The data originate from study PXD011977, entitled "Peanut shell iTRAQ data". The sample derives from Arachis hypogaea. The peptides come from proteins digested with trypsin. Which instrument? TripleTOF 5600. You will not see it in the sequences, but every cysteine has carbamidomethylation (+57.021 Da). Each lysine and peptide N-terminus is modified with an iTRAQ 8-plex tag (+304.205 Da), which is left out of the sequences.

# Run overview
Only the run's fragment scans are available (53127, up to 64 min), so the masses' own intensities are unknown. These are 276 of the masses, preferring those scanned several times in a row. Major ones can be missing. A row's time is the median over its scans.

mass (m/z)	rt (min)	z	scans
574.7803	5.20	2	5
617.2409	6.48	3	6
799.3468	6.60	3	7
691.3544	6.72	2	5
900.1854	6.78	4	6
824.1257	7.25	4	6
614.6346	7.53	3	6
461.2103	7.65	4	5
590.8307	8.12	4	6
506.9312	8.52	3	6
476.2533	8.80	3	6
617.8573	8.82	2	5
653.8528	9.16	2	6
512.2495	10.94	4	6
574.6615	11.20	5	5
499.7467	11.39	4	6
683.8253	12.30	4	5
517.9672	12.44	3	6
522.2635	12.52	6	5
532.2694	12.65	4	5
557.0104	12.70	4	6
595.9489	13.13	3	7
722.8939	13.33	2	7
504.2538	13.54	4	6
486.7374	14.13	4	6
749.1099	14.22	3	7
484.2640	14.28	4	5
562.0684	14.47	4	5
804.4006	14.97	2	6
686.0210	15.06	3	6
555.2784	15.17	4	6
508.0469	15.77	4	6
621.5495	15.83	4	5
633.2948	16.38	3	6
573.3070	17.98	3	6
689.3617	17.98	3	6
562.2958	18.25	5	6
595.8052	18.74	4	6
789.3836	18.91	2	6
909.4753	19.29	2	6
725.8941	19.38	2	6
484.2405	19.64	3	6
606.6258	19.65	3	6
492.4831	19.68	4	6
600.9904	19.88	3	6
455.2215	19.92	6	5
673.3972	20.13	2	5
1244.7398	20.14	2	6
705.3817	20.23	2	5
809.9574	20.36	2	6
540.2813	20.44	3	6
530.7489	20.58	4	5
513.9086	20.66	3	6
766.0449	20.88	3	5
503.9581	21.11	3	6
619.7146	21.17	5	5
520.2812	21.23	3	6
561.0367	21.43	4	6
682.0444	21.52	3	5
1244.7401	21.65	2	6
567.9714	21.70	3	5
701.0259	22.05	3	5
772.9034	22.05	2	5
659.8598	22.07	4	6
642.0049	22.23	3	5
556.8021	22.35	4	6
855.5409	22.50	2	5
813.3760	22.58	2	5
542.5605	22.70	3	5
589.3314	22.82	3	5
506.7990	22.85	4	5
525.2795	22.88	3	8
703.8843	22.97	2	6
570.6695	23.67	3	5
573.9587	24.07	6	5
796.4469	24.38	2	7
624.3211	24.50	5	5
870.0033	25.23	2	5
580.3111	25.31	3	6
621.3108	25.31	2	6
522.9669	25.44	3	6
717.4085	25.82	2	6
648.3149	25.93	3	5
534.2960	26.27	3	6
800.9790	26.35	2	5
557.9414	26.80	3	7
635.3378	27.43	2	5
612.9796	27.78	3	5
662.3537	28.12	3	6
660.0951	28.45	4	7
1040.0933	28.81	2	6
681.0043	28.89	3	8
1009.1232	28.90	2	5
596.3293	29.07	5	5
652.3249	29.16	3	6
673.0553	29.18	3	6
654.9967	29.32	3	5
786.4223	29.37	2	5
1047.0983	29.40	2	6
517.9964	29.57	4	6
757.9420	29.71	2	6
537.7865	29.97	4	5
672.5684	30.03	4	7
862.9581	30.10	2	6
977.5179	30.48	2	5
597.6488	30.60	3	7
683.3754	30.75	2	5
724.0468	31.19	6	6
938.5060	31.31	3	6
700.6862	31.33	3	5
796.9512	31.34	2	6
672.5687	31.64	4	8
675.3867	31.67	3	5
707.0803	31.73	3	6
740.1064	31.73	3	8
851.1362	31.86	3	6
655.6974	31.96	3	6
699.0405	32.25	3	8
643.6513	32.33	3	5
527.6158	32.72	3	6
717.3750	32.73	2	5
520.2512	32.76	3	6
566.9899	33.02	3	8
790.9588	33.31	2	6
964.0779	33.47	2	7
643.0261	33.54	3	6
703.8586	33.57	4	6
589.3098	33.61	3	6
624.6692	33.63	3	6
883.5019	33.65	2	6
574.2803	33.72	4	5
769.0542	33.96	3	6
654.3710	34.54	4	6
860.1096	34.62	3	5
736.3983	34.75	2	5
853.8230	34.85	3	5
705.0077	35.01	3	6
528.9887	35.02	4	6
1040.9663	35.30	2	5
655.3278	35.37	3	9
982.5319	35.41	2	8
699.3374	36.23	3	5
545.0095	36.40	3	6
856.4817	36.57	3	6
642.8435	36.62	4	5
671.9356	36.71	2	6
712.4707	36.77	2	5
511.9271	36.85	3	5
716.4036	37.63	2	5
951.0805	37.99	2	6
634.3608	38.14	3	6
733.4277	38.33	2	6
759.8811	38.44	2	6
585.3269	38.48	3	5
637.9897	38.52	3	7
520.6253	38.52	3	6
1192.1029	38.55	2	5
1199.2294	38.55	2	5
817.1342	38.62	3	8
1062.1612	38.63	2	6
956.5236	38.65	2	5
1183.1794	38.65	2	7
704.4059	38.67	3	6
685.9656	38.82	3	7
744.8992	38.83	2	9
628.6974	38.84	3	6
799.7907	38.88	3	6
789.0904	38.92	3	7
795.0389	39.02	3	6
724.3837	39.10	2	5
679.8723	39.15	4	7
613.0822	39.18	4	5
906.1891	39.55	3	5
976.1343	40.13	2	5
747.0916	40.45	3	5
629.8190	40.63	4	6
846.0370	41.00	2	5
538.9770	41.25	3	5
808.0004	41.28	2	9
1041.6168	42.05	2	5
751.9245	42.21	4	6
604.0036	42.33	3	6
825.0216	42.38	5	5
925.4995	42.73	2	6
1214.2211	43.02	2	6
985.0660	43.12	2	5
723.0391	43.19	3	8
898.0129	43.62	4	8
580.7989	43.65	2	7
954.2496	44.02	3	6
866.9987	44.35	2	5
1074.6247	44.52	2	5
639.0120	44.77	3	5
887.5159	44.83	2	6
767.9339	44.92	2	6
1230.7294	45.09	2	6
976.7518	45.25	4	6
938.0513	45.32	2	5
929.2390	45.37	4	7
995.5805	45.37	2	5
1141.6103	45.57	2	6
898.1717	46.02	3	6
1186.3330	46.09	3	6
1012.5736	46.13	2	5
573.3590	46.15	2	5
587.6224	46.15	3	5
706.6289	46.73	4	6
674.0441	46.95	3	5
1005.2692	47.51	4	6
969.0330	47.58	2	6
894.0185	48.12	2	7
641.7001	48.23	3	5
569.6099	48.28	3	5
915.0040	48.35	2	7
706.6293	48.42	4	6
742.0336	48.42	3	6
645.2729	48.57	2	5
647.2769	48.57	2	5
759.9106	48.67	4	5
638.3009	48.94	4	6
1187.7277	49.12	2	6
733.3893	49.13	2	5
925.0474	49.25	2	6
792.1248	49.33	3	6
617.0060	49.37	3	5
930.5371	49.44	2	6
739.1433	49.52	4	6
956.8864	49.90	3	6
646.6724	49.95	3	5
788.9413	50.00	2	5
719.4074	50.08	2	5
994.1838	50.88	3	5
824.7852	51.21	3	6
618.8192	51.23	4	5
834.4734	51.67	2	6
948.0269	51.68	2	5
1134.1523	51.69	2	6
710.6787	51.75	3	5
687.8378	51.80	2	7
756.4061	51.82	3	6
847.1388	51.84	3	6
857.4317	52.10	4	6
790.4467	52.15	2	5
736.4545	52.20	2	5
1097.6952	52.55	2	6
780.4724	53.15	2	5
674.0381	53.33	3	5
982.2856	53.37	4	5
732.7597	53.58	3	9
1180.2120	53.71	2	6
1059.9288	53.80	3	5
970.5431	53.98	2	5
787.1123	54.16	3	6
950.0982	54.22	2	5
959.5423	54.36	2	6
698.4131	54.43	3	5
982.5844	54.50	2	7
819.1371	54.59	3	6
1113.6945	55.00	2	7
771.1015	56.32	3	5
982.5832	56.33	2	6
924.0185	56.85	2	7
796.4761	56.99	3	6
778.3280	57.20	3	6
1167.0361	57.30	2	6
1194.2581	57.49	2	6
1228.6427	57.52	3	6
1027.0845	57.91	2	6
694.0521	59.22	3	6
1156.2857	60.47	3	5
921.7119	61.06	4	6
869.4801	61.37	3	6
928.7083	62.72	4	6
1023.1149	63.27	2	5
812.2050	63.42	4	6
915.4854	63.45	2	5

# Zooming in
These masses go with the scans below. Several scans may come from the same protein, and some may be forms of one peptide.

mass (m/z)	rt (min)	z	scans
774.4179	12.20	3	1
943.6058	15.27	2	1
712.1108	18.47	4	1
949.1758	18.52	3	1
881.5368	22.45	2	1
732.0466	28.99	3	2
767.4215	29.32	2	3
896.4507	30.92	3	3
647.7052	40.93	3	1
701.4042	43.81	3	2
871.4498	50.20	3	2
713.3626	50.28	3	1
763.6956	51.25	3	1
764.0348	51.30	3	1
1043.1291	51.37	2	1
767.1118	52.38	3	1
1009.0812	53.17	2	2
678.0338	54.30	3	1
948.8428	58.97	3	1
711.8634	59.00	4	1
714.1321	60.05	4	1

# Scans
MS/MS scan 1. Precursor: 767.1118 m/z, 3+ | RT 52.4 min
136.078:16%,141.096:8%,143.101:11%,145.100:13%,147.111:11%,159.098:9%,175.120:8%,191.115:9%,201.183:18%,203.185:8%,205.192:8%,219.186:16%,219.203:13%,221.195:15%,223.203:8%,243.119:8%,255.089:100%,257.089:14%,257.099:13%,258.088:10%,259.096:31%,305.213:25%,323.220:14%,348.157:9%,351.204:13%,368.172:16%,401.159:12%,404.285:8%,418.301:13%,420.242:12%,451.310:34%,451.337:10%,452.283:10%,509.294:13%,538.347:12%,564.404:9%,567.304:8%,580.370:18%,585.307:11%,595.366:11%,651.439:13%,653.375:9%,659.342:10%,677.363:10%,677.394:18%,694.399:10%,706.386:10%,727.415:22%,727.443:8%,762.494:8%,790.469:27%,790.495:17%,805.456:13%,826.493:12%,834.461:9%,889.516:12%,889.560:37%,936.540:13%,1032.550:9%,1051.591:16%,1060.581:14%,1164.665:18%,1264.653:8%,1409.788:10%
Possible peptides: {"FGPALVPGPVSFVFEK": "99%"}
Fragment matches: b6 (889.560); y1 (451.310); b5 (790.469); whole tag (305.213); y2 (580.370); b4 (677.394); y6 (1060.581); VPGP internal (351.204); b2 (509.294); y4 (826.493); b1 (452.283); PVSFVF internal (677.363); y3 (727.443)

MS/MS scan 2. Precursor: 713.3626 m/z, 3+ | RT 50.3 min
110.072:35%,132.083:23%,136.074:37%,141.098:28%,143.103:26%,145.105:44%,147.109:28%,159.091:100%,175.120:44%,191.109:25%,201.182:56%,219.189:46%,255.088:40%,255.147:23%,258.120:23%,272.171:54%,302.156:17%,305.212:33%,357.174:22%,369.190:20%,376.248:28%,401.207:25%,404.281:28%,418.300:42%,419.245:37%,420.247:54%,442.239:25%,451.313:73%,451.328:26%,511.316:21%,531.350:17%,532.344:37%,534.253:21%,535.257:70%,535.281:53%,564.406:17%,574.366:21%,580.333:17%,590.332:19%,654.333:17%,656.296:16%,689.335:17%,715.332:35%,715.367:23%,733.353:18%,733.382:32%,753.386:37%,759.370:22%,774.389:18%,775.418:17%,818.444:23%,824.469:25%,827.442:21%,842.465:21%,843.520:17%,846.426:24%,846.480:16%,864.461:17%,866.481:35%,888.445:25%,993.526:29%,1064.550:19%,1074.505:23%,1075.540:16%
Possible peptides: {"DDPTIFAWELMNEPR": "99%"}
Fragment matches: imm(W) (159.091); b2 (535.257); b1 (420.247); y2 (272.171); y1 (175.120); whole tag (305.212); b6 (993.526); y3 (401.207); b4-H2O (715.367); y2-NH3 (255.147); y8 (1074.505); y6 (759.370); b7 (1064.550); b4 (733.353)

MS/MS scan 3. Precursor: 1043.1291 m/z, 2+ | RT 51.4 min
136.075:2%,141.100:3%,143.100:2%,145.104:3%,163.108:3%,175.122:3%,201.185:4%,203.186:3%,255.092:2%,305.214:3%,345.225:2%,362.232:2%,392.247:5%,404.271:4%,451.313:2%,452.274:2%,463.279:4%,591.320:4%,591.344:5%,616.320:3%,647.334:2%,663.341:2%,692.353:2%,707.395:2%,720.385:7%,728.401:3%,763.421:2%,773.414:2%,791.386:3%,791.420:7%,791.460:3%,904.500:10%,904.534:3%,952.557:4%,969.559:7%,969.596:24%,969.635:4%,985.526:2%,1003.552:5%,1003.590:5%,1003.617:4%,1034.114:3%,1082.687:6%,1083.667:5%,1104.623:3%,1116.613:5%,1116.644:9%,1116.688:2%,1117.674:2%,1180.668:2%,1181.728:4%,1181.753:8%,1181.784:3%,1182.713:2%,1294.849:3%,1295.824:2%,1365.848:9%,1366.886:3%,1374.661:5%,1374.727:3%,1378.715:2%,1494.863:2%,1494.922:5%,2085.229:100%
Possible peptides: {"SAQEAIVLPPFVAIAVR": "99%"}
Fragment matches: y9 (969.596); b6 (904.500); b8 (1116.644); y13 (1365.848); y11 (1181.753); b4 (720.385); b5 (791.420); y10 (1082.687); b3 (591.344); b7 (1003.590); b1 (392.247); y14 (1494.922); b2 (463.279); y9-NH3 (952.557); y1 (175.122); y12 (1294.849); prec-H2O++ (1034.114); whole tag (305.214); b5-H2O (773.414); y3 (345.225)

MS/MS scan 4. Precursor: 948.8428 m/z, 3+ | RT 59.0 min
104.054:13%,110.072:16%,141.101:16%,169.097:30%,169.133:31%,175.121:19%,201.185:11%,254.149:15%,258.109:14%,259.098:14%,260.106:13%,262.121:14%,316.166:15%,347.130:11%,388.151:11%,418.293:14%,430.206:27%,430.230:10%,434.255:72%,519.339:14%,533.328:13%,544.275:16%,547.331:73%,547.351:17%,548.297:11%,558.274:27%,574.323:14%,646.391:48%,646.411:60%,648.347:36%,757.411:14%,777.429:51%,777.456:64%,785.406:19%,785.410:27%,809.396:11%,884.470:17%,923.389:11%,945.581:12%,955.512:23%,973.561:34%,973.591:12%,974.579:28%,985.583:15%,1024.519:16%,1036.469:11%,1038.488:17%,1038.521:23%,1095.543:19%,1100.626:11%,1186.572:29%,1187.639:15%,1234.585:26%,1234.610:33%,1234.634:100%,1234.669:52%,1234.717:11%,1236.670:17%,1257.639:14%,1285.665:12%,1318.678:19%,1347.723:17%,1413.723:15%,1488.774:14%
Possible peptides: {"IDDHVACAVAGIMSDANILINTAR": "99%"}
Fragment matches: b3 (648.347); b8 (1186.572); b7++ (558.274); b4 (785.410); b6 (955.512); y1 (175.121); y12 (1318.678); b5 (884.470); imm(H) (110.072); y9 (985.583); y11 (1187.639); b11 (1413.723); b1 (418.293); y5 (574.323); a4 (757.411); y14 (1488.774); b2 (533.328); imm(M) (104.054); b9 (1285.665); y10 (1100.626)

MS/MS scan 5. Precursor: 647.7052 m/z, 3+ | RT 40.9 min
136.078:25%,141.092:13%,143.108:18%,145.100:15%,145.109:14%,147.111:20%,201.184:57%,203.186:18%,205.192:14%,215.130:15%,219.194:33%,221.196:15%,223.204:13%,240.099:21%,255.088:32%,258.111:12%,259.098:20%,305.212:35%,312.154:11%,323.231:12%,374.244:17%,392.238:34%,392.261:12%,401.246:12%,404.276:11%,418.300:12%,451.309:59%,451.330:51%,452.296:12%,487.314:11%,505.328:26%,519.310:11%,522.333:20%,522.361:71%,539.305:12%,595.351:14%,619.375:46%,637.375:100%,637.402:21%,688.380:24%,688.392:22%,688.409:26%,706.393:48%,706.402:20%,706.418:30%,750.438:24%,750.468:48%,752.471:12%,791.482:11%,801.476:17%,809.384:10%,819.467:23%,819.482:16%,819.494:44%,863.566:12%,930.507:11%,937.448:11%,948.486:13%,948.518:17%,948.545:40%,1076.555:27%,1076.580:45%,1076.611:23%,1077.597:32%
Possible peptides: {"SFRGIPNLDEGK": "99%"}
Fragment matches: y3 (637.375); y1 (451.309); y3-H2O (619.375); y7 (1076.580); whole tag (305.212); b1 (392.238); b7 (1076.611); b8++ (595.351); b2 (539.305)

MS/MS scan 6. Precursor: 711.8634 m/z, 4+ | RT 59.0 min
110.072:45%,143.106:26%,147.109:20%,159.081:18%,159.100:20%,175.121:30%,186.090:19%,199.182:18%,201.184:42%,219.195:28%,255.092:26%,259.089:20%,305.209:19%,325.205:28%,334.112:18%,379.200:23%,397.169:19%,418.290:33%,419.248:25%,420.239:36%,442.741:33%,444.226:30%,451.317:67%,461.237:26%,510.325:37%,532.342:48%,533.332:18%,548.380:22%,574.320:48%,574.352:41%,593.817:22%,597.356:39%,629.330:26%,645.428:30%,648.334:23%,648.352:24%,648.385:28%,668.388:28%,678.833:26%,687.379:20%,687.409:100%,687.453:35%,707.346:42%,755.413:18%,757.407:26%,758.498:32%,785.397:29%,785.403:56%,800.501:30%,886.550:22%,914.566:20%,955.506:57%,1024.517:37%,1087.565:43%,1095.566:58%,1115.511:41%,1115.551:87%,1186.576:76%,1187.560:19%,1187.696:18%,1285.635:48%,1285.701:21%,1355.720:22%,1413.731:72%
Same neutral mass as scan 4, in a different charge state and at about the same time. Recurring here: that scan's b2, b3, b4, b6, b8, b11, y1 and y5.
Possible peptides: {"IDDHVACAVAGIMSDANILINTAR": "99%"}
Fragment matches: y6 (687.409); b7 (1115.551); b8 (1186.576); b11 (1413.731); b6 (955.506); b4 (785.403); y5 (574.320); b9 (1285.635); imm(H) (110.072); b11++ (707.346); b1 (418.290); b5++ (442.741); y4-NH3 (444.226); y1 (175.121); y7 (800.501); b10++ (678.833); y4 (461.237); a4 (757.407); b3 (648.352); whole tag (305.209); b2 (533.332)

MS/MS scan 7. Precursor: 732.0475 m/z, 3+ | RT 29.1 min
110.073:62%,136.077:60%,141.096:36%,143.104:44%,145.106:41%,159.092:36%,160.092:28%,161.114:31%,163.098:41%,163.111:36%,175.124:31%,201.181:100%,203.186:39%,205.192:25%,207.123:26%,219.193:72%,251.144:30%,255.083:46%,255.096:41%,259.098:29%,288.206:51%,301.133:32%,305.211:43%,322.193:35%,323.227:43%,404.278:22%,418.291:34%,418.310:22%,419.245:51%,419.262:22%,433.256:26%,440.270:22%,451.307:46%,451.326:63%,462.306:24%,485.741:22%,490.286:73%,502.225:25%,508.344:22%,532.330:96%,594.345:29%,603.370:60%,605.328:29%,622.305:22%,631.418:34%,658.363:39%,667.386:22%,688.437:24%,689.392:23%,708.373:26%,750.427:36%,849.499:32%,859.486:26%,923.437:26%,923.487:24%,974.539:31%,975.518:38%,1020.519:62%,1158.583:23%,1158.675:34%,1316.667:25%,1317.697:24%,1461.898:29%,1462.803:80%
Possible peptides: {"LNVGGNDISPSQDTGLFR": "99%"}
Fragment matches: b2 (532.330); y9 (1020.519); y2 (322.193); b1 (418.291); b3 (631.418); b7 (974.539); y6 (708.373); b6 (859.486); b4 (688.437)

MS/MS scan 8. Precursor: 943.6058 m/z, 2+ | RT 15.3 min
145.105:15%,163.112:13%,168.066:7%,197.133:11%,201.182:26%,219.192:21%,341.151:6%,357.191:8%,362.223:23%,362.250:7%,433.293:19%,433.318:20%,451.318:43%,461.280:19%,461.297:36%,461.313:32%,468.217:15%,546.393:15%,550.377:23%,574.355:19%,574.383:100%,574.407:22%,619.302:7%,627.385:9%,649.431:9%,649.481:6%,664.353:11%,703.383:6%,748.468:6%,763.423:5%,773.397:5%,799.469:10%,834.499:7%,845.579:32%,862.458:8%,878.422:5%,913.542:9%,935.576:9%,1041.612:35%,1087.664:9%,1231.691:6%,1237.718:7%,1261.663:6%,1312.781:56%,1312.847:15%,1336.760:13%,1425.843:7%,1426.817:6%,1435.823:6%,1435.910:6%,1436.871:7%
Possible peptides: {"GVLPQNQPVVVK": "99%"}
Fragment matches: b3 (574.383); y9 (1312.781); y1 (451.318); b2 (461.297); b7 (1041.612); y5 (845.579); y2 (550.377); a3 (546.393); PQNQ internal (468.217); b6 (913.542); y7 (1087.664); b9 (1237.718)

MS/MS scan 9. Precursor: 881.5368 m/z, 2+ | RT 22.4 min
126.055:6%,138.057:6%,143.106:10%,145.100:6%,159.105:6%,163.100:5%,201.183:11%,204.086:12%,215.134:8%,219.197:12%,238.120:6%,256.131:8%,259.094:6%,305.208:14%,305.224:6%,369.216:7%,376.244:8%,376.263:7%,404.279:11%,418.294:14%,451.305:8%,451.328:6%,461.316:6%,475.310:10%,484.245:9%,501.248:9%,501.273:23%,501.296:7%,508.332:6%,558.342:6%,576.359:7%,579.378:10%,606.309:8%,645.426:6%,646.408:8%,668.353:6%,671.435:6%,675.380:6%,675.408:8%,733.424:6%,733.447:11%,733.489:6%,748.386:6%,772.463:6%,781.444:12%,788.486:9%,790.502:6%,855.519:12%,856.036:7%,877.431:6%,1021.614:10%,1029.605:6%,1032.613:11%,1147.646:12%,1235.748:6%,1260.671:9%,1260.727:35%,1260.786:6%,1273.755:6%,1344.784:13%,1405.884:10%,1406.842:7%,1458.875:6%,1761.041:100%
Possible peptides: {"IAGEIQLPANK": "90%"}
Fragment matches: b1 (418.294); y10 (1344.784); y4 (733.447); b5 (788.486); b4 (675.408); b7 (1029.605); y9 (1273.755)

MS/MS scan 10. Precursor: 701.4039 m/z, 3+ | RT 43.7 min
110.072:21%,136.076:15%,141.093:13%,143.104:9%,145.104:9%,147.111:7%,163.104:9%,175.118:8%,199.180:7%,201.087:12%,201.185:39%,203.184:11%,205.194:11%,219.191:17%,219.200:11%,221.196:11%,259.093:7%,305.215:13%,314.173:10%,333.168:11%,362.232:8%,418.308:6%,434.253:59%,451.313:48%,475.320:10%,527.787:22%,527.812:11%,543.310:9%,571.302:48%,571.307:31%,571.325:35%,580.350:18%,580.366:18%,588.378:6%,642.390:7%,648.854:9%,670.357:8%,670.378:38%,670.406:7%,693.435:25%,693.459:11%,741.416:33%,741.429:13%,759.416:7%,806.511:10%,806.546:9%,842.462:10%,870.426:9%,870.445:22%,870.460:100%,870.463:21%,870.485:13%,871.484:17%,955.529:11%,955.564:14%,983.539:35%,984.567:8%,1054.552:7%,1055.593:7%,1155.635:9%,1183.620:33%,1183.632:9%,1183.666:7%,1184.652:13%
Possible peptides: {"EHVAEIAELLLEK": "99%"}
Fragment matches: b1 (434.253); y1 (451.313); b3 (670.378); b6 (983.539); b4 (741.416); b2 (571.307); y3 (693.435); b7++ (527.787); imm(H) (110.072); b5 (870.463); y2 (580.366); y4 (806.511); a5 (842.462); b9++ (648.854); b8 (1183.632); a2 (543.310); a3 (642.390)

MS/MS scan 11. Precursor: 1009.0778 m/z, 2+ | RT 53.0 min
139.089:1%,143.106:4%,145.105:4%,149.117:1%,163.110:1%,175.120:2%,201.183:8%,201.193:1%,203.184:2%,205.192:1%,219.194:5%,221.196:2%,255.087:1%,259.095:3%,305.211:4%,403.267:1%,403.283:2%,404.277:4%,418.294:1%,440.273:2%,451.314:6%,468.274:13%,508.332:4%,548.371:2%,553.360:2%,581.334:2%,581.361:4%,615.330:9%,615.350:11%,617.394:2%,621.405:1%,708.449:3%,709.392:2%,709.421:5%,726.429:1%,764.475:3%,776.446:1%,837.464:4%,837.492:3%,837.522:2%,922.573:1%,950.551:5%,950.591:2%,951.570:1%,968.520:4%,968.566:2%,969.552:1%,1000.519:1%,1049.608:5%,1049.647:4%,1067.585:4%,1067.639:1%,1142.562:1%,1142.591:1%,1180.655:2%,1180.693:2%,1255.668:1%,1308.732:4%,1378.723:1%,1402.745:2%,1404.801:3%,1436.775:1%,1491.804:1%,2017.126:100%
Possible peptides: {"YLQQLVMESLGK": "99%"}
Fragment matches: b1 (468.274); y1 (451.314); y7-H2O (1049.608); b5 (950.551); b3 (709.421); y9 (1308.732); whole tag (305.211); b4 (837.464); y2 (508.332); b6 (1049.647); b2 (581.361); y7 (1067.585); y6 (968.520); y5 (837.492); y4 (708.449); a1 (440.273); y8 (1180.693); b7 (1180.655); a2 (553.360); b9-H2O (1378.723); y10 (1436.775); b10-H2O (1491.804)

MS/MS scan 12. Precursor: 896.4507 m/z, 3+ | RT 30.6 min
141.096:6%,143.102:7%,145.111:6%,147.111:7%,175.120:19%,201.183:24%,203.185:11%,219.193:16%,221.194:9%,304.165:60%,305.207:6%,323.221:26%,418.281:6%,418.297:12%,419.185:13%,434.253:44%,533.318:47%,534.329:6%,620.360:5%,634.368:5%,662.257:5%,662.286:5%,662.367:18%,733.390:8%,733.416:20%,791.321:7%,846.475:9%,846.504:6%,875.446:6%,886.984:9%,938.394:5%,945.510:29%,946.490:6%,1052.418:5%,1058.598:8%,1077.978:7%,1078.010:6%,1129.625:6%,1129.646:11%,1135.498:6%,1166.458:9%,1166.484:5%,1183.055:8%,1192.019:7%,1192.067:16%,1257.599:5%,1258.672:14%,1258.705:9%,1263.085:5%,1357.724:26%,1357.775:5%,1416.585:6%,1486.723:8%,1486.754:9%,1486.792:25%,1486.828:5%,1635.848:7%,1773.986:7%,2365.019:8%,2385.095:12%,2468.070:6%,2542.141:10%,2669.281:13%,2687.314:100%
Possible peptides: {"IDEALELLEEMKENSCR": "90%"}
Fragment matches: b2 (533.318); b4 (733.416); y1 (175.120); b3 (662.367); b1 (418.297); b5 (846.475); y9 (1486.723); a3 (634.368)

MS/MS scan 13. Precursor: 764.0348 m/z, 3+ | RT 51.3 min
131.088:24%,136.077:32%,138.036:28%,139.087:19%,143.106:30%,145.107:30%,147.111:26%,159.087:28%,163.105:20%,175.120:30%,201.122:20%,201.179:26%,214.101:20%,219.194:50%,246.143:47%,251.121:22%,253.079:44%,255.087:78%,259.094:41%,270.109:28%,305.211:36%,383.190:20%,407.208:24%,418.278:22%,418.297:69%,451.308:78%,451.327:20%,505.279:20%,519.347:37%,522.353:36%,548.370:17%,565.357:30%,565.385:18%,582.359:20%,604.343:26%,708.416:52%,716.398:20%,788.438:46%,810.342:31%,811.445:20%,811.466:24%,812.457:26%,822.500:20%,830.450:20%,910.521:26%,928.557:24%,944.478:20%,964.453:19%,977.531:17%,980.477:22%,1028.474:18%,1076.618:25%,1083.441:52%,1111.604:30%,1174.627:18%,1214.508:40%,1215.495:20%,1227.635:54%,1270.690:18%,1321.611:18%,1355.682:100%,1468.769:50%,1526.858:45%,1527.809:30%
Possible peptides: {"IFYTVFMGSENSSDMTR selected as M+1": "85%"}
Fragment matches: b1 (418.297); y10 (1083.441); whole tag (305.211); imm(Y) (136.077); y7 (810.342); y1 (175.120); b2 (565.357); b5-H2O (910.521); y3 (407.208); b4-H2O (811.466); b5 (928.557)

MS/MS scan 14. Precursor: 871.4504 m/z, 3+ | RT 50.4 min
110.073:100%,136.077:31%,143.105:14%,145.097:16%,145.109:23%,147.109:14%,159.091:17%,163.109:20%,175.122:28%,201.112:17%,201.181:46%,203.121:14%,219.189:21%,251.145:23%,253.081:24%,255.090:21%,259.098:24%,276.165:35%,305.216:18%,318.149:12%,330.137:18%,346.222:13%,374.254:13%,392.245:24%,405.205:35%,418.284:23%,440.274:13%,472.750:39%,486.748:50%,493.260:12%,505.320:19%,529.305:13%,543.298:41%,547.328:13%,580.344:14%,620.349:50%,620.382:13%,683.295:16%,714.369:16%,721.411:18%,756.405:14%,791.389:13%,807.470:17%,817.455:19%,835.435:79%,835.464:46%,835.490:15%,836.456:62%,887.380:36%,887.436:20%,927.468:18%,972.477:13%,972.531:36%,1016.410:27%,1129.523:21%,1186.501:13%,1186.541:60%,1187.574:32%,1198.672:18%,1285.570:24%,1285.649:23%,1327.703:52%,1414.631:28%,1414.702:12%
Possible peptides: {"SIDTNHLLEVGLEGFYDETR": "99%"}
Fragment matches: imm(H) (110.073); b5 (835.435); y10 (1186.541); b9 (1327.703); b3 (620.349); b6++ (486.748); b7++ (543.298); y7 (887.380); y3 (405.205); y2 (276.165); imm(Y) (136.077); y1 (175.122); y12 (1414.631); y8 (1016.410); b1 (392.245); y9 (1129.523); b2 (505.320); b4 (721.411); b8 (1198.672); y5 (683.295)

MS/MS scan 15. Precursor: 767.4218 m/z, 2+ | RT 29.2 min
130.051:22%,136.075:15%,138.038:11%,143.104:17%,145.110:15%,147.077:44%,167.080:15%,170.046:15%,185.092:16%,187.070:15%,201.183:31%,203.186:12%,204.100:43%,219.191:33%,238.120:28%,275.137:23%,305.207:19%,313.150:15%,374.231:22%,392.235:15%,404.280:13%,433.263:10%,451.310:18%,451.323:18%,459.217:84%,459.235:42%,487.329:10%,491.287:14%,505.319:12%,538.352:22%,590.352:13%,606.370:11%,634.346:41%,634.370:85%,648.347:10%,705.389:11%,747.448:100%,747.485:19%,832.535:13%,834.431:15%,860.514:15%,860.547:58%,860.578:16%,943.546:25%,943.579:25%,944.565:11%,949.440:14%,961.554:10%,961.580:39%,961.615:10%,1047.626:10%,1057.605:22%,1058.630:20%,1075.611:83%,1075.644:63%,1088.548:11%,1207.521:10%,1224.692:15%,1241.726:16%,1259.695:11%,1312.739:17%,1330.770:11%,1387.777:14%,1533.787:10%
Possible peptides: {"SLELLTNPSAGQ": "99%"}
Fragment matches: b4 (747.448); b3 (634.370); y5 (459.217); b7 (1075.644); b5 (860.547); y1 (147.077); y2 (204.100); b6 (961.580); b6-H2O (943.579); y3 (275.137); y1-NH3 (130.051); b7-H2O (1057.605); b10-H2O (1312.739); PS internal (185.092); b9-H2O (1241.726); y2-NH3 (187.070); TNP internal (313.150); PS-H2O internal (167.080); b11 (1387.777); b2 (505.319); b9 (1259.695); b10 (1330.770); a3 (606.370)

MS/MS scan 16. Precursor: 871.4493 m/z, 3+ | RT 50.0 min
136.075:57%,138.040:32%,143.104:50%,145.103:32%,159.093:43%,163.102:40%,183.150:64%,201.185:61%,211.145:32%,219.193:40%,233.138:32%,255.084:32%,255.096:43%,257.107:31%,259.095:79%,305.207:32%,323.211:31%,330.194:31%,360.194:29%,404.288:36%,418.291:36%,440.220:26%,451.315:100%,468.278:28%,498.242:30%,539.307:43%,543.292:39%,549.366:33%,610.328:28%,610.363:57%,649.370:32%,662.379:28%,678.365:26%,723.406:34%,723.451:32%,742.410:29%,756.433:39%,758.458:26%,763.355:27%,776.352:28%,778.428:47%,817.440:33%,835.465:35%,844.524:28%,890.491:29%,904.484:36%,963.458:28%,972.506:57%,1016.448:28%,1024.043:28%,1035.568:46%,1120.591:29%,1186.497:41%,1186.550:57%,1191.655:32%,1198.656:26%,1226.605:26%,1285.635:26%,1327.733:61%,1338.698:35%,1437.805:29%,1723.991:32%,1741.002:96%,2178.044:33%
Same precursor as scan 14 and at about the same time. Shared peaks include that scan's b7++, b8 and y10.
Possible peptides: {"SIDTNHLLEVGLEGFYDETR": "90%"}
Fragment matches: b9 (1327.733); y10 (1186.550); imm(Y) (136.075); b6 (972.506); b7++ (543.292); b5 (835.465); b5-H2O (817.440); b11++ (742.410); y8 (1016.448); b8 (1198.656); y11 (1285.635)

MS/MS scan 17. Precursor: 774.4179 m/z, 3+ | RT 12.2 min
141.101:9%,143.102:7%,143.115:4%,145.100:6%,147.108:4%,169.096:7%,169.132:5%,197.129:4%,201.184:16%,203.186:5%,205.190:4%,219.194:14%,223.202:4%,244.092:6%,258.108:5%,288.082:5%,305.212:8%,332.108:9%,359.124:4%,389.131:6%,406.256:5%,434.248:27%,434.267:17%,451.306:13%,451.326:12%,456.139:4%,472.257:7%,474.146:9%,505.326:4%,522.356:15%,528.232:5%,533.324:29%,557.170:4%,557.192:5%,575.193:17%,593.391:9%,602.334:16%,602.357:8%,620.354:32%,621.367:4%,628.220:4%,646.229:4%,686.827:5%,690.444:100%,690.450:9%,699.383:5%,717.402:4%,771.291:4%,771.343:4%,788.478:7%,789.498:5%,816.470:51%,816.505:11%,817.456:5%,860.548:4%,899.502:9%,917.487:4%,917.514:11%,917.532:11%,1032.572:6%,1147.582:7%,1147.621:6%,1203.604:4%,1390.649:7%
Possible peptides: {"EVSPVTN[+0.9840]DGADAAVPAAK": "80%", "EVSPVTNDGADAAVPAAK selected as M+1": "10%"}
The 1 Da shift has two readings: isotope or deamidation.
Fragment matches under the best match: y4 (690.444); b5 (816.470); b3 (620.354); b2 (533.324); b1 (434.248); b3-H2O (602.334); y2 (522.356); y1 (451.326); b6 (917.532); TN[+0.9840]D internal (332.108); b6-H2O (899.502); y3 (593.391); PA-CO internal (141.101); whole tag (305.212); a5 (788.478); b11 (1390.649); b8 (1147.582); PA internal (169.096); DGA internal (244.092); b7 (1032.572); TN[+0.9840]DG internal (389.131); ADA internal (258.108); y5 (789.498); a1 (406.256); PVTN[+0.9840]D internal (528.232); N[+0.9840]DG internal (288.082); PV-CO internal (169.132); PV internal (197.129); y6 (860.548); b4 (717.402); a2 (505.326)

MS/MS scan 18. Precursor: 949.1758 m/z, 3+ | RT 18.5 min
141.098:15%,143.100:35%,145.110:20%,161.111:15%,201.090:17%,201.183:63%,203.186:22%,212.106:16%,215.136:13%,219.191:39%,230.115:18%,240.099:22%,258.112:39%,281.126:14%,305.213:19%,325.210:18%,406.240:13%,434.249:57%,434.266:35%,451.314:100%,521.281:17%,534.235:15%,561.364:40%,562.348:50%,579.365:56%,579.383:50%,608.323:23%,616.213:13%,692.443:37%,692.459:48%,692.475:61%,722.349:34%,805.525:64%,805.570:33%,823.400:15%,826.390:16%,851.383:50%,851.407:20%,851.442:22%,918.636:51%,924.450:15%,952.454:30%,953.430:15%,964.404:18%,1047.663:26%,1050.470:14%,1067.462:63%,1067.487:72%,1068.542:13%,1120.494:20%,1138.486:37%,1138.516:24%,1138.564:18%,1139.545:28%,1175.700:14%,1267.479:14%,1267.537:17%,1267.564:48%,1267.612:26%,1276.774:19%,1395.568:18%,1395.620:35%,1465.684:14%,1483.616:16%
Possible peptides: {"ESSNETDAEQSSTQEILLQK": "99%"}
Fragment matches: y1 (451.314); b7 (1067.487); b1 (434.249); y7-H2O++ (579.365); y5 (918.636); y2 (579.383); y2-NH3 (562.348); b9 (1267.564); y3 (692.459); y2-H2O (561.364); b10 (1395.620); b4 (722.349); b6 (952.454); y6 (1047.663); b8 (1138.516); b3 (608.323); b5 (851.407); b8-H2O (1120.494); y8 (1276.774); whole tag (305.213); TQ internal (230.115); b2 (521.281); b7-NH3 (1050.470)

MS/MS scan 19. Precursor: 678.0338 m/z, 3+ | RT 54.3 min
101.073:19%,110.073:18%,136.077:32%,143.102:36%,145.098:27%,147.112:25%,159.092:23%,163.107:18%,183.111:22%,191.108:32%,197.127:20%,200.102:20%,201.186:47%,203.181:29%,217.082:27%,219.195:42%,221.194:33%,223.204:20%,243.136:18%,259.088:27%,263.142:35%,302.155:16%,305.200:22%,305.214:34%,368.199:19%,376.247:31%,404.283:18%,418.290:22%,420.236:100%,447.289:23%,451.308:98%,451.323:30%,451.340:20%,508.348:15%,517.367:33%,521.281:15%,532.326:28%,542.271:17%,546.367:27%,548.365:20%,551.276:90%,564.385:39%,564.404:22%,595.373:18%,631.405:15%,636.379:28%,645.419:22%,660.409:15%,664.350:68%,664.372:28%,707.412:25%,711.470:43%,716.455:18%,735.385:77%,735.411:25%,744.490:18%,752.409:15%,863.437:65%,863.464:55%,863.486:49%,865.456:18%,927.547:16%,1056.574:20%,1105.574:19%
Possible peptides: {"DMLAQIESEFLK": "99%"}
Fragment matches: b1 (420.236); b2 (551.276); b5 (863.464); y3 (711.470); whole tag (305.214); y1 (451.323); b3 (664.372); a3 (636.379); b4 (735.411); a4 (707.412); y2 (564.404); y6 (1056.574); imm(Q) (101.073); b7 (1105.574); y5 (927.547)

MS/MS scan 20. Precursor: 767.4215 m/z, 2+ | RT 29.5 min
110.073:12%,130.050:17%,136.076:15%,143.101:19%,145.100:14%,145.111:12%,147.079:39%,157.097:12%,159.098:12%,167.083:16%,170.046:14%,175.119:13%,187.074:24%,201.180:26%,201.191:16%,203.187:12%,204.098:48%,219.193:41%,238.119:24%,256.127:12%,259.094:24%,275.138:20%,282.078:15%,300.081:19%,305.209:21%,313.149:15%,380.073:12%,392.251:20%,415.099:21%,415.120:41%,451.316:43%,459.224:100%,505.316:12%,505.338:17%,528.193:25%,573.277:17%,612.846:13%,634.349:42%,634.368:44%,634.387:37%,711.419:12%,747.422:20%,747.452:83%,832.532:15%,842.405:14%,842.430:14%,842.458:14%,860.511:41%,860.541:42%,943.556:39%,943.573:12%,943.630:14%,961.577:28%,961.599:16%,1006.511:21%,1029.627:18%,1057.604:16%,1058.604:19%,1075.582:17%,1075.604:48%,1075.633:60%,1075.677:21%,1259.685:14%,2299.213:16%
The same precursor as scan 15 and at about the same time. Recurring here: that scan's b4, b5, b6, b7, y1, y2, y3 and y5.
Possible peptides: {"SLELLTNPSAGQ": "99%"}
Fragment matches: y5 (459.224); b4 (747.452); b7 (1075.633); y2 (204.098); b3 (634.368); b5 (860.541); y1 (147.079); b6 (961.577); y2-NH3 (187.074); y3 (275.138); b1 (392.251); b7-NH3 (1058.604); y1-NH3 (130.050); b2 (505.338); b7-H2O (1057.604); TNP internal (313.149); b6-H2O (943.573)

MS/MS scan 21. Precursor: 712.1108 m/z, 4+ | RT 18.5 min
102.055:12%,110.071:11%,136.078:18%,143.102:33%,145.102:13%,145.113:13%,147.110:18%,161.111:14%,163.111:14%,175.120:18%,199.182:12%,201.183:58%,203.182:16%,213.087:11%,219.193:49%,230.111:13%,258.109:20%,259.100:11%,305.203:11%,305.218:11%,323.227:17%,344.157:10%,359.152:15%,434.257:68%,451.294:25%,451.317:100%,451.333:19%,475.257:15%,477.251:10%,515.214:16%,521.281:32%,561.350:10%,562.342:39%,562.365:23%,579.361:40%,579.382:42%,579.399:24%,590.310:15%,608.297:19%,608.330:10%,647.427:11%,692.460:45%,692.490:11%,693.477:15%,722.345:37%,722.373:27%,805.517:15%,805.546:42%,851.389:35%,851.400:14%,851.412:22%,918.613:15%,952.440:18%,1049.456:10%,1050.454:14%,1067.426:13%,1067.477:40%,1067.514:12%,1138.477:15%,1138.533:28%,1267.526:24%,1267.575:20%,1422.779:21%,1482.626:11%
The same neutral mass as scan 18, at another charge and at about the same time. Shared peaks include scan 18's b5, b6, b7, b8, b9, y1, y2 and y3.
Possible peptides: {"ESSNETDAEQSSTQEILLQK": "99%"}
Fragment matches: y1 (451.317); b1 (434.257); y3 (692.460); y2 (579.382); y4 (805.546); y7-H2O++ (579.361); b7 (1067.477); y2-NH3 (562.342); b2 (521.281); b8 (1138.533); b4 (722.373); b9 (1267.575); EQ internal (258.109); b6 (952.440); y5 (918.613); b3-H2O (590.310); b7-NH3 (1050.454); b5 (851.400); TQ internal (230.111); imm(E) (102.055); b11 (1482.626); b3 (608.330); b7-H2O (1049.456)

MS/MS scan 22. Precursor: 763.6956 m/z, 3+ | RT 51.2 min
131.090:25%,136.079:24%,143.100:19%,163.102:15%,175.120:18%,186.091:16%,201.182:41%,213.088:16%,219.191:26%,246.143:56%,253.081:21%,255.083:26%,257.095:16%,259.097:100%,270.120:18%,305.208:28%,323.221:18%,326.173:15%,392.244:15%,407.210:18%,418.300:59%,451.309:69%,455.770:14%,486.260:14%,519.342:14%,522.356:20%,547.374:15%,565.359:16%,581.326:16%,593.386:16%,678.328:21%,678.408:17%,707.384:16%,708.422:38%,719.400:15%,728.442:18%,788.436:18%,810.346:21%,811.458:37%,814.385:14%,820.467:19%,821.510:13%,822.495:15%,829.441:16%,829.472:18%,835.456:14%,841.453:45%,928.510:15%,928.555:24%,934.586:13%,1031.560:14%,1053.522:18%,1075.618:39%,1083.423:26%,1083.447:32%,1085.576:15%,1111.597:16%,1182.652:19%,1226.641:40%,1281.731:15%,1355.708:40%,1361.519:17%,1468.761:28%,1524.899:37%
Possible peptides: {"IFYTVFMGSENSSDMTR": "99%"}
Fragment matches: b1 (418.300); b6 (1075.618); b4-H2O (811.458); y10 (1083.447); b5 (928.555); imm(Y) (136.079); y7 (810.346); b3 (728.442); b4 (829.472); y1 (175.120); y3 (407.210); b2 (565.359)

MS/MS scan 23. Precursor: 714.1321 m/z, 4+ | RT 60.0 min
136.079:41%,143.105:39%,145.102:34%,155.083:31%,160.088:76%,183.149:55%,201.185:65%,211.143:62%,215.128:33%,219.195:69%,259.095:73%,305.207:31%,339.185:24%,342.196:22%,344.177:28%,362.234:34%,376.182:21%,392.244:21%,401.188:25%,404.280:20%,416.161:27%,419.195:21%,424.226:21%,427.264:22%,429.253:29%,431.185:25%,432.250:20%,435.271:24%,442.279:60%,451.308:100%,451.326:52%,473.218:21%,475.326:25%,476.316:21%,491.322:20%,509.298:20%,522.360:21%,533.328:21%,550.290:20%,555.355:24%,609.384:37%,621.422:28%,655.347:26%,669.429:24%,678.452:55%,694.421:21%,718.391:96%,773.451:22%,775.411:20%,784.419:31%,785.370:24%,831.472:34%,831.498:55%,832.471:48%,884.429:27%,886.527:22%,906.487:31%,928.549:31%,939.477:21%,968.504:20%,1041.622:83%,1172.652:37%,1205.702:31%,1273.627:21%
Possible peptides: {"GINELPLMMLMTPGMELGGLK": "99%"}
Fragment matches: b4 (718.391); b7 (1041.622); b5 (831.498); y4 (678.452); y1 (451.326); y13-H2O++ (832.471); b8 (1172.652); b1 (362.234); b6 (928.549); y9 (1205.702); y3 (621.422); b2 (475.326)

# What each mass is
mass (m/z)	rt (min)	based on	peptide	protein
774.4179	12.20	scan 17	EVSPVTN[+0.9840]DGADAAVPAAK (uncertain)	Glucose-6-phosphate isomerase (A0A445BTQ1)
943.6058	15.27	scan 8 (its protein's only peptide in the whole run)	GVLPQNQPVVVK	Large ribosomal subunit protein uL15/eL18 domain-containing protein (A0A445AKD9) (rests on one peptide)
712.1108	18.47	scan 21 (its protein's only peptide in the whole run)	ESSNETDAEQSSTQEILLQK	Uncharacterized protein (A0A445DN07) (rests on one peptide)
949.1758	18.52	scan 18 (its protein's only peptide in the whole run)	ESSNETDAEQSSTQEILLQK	Uncharacterized protein (A0A445DN07) (rests on one peptide)
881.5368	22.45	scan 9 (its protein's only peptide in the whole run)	IAGEIQLPANK	Splicing factor 3A subunit 1 (A0A445BEY0) (rests on one peptide)
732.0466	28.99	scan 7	LNVGGNDISPSQDTGLFR	non-specific serine/threonine protein kinase (A0A444ZKY1)
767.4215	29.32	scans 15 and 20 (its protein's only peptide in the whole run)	SLELLTNPSAGQ	Vta1/callose synthase N-terminal domain-containing protein (A0A444YFD5) (rests on one peptide)
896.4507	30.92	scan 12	IDEALELLEEMKENSCR	Glucose-6-phosphate isomerase (A0A445BTQ1)
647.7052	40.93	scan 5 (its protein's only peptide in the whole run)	SFRGIPNLDEGK	DUF632 domain-containing protein (A0A445BQ53) (rests on one peptide)
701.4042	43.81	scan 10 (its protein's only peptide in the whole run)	EHVAEIAELLLEK	AAA+ ATPase domain-containing protein (A0A445E465) (rests on one peptide)
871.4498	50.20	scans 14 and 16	SIDTNHLLEVGLEGFYDETR	mannan endo-1,4-beta-mannosidase (A0A445CN38)
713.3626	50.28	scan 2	DDPTIFAWELMNEPR	mannan endo-1,4-beta-mannosidase (A0A445CN38)
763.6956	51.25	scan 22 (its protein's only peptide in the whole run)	IFYTVFMGSENSSDMTR	Glutamine-dependent NAD(+) synthetase (A0A445DG18) (rests on one peptide)
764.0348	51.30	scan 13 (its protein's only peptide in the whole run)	IFYTVFMGSENSSDMTR selected as M+1	Glutamine-dependent NAD(+) synthetase (A0A445DG18) (rests on one peptide)
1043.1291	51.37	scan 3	SAQEAIVLPPFVAIAVR	Sucrose synthase (A0A444YIE4)
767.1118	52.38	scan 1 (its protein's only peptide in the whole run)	FGPALVPGPVSFVFEK	Plasma membrane-associated cation-binding protein (A0A444ZGE9) (rests on one peptide)
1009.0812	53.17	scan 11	YLQQLVMESLGK	Glucose-6-phosphate isomerase (A0A445BTQ1)
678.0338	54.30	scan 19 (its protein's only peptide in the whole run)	DMLAQIESEFLK	ATG1a/b/c MIT domain-containing protein (A0A445AJL5) (rests on one peptide)
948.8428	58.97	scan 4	IDDHVACAVAGIMSDANILINTAR	non-specific serine/threonine protein kinase (A0A444ZKY1)
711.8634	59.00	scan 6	IDDHVACAVAGIMSDANILINTAR	non-specific serine/threonine protein kinase (A0A444ZKY1)
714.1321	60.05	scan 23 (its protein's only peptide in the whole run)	GINELPLMMLMTPGMELGGLK	Large ribosomal subunit protein bL12 C-terminal domain-containing protein (A0A445AZ64) (rests on one peptide)

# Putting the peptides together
- Scans 2, 14 and 16: 2 peptides of mannan endo-1,4-beta-mannosidase (Ahy_A06g027237, A0A445CN38). These scans cover residues 214-228 and 251-270 of its 422 residues.
- Scans 4, 6 and 7: 2 peptides of non-specific serine/threonine protein kinase (Ahy_B04g071544, A0A444ZKY1). These scans cover residues 68-91 and 427-444 of its 1098 residues.
- Scans 11, 12 and 17: 3 peptides of Glucose-6-phosphate isomerase (Ahy_A08g038524, A0A445BTQ1). These scans cover residues 362-378, 590-607 and 933-944 of its 1161 residues.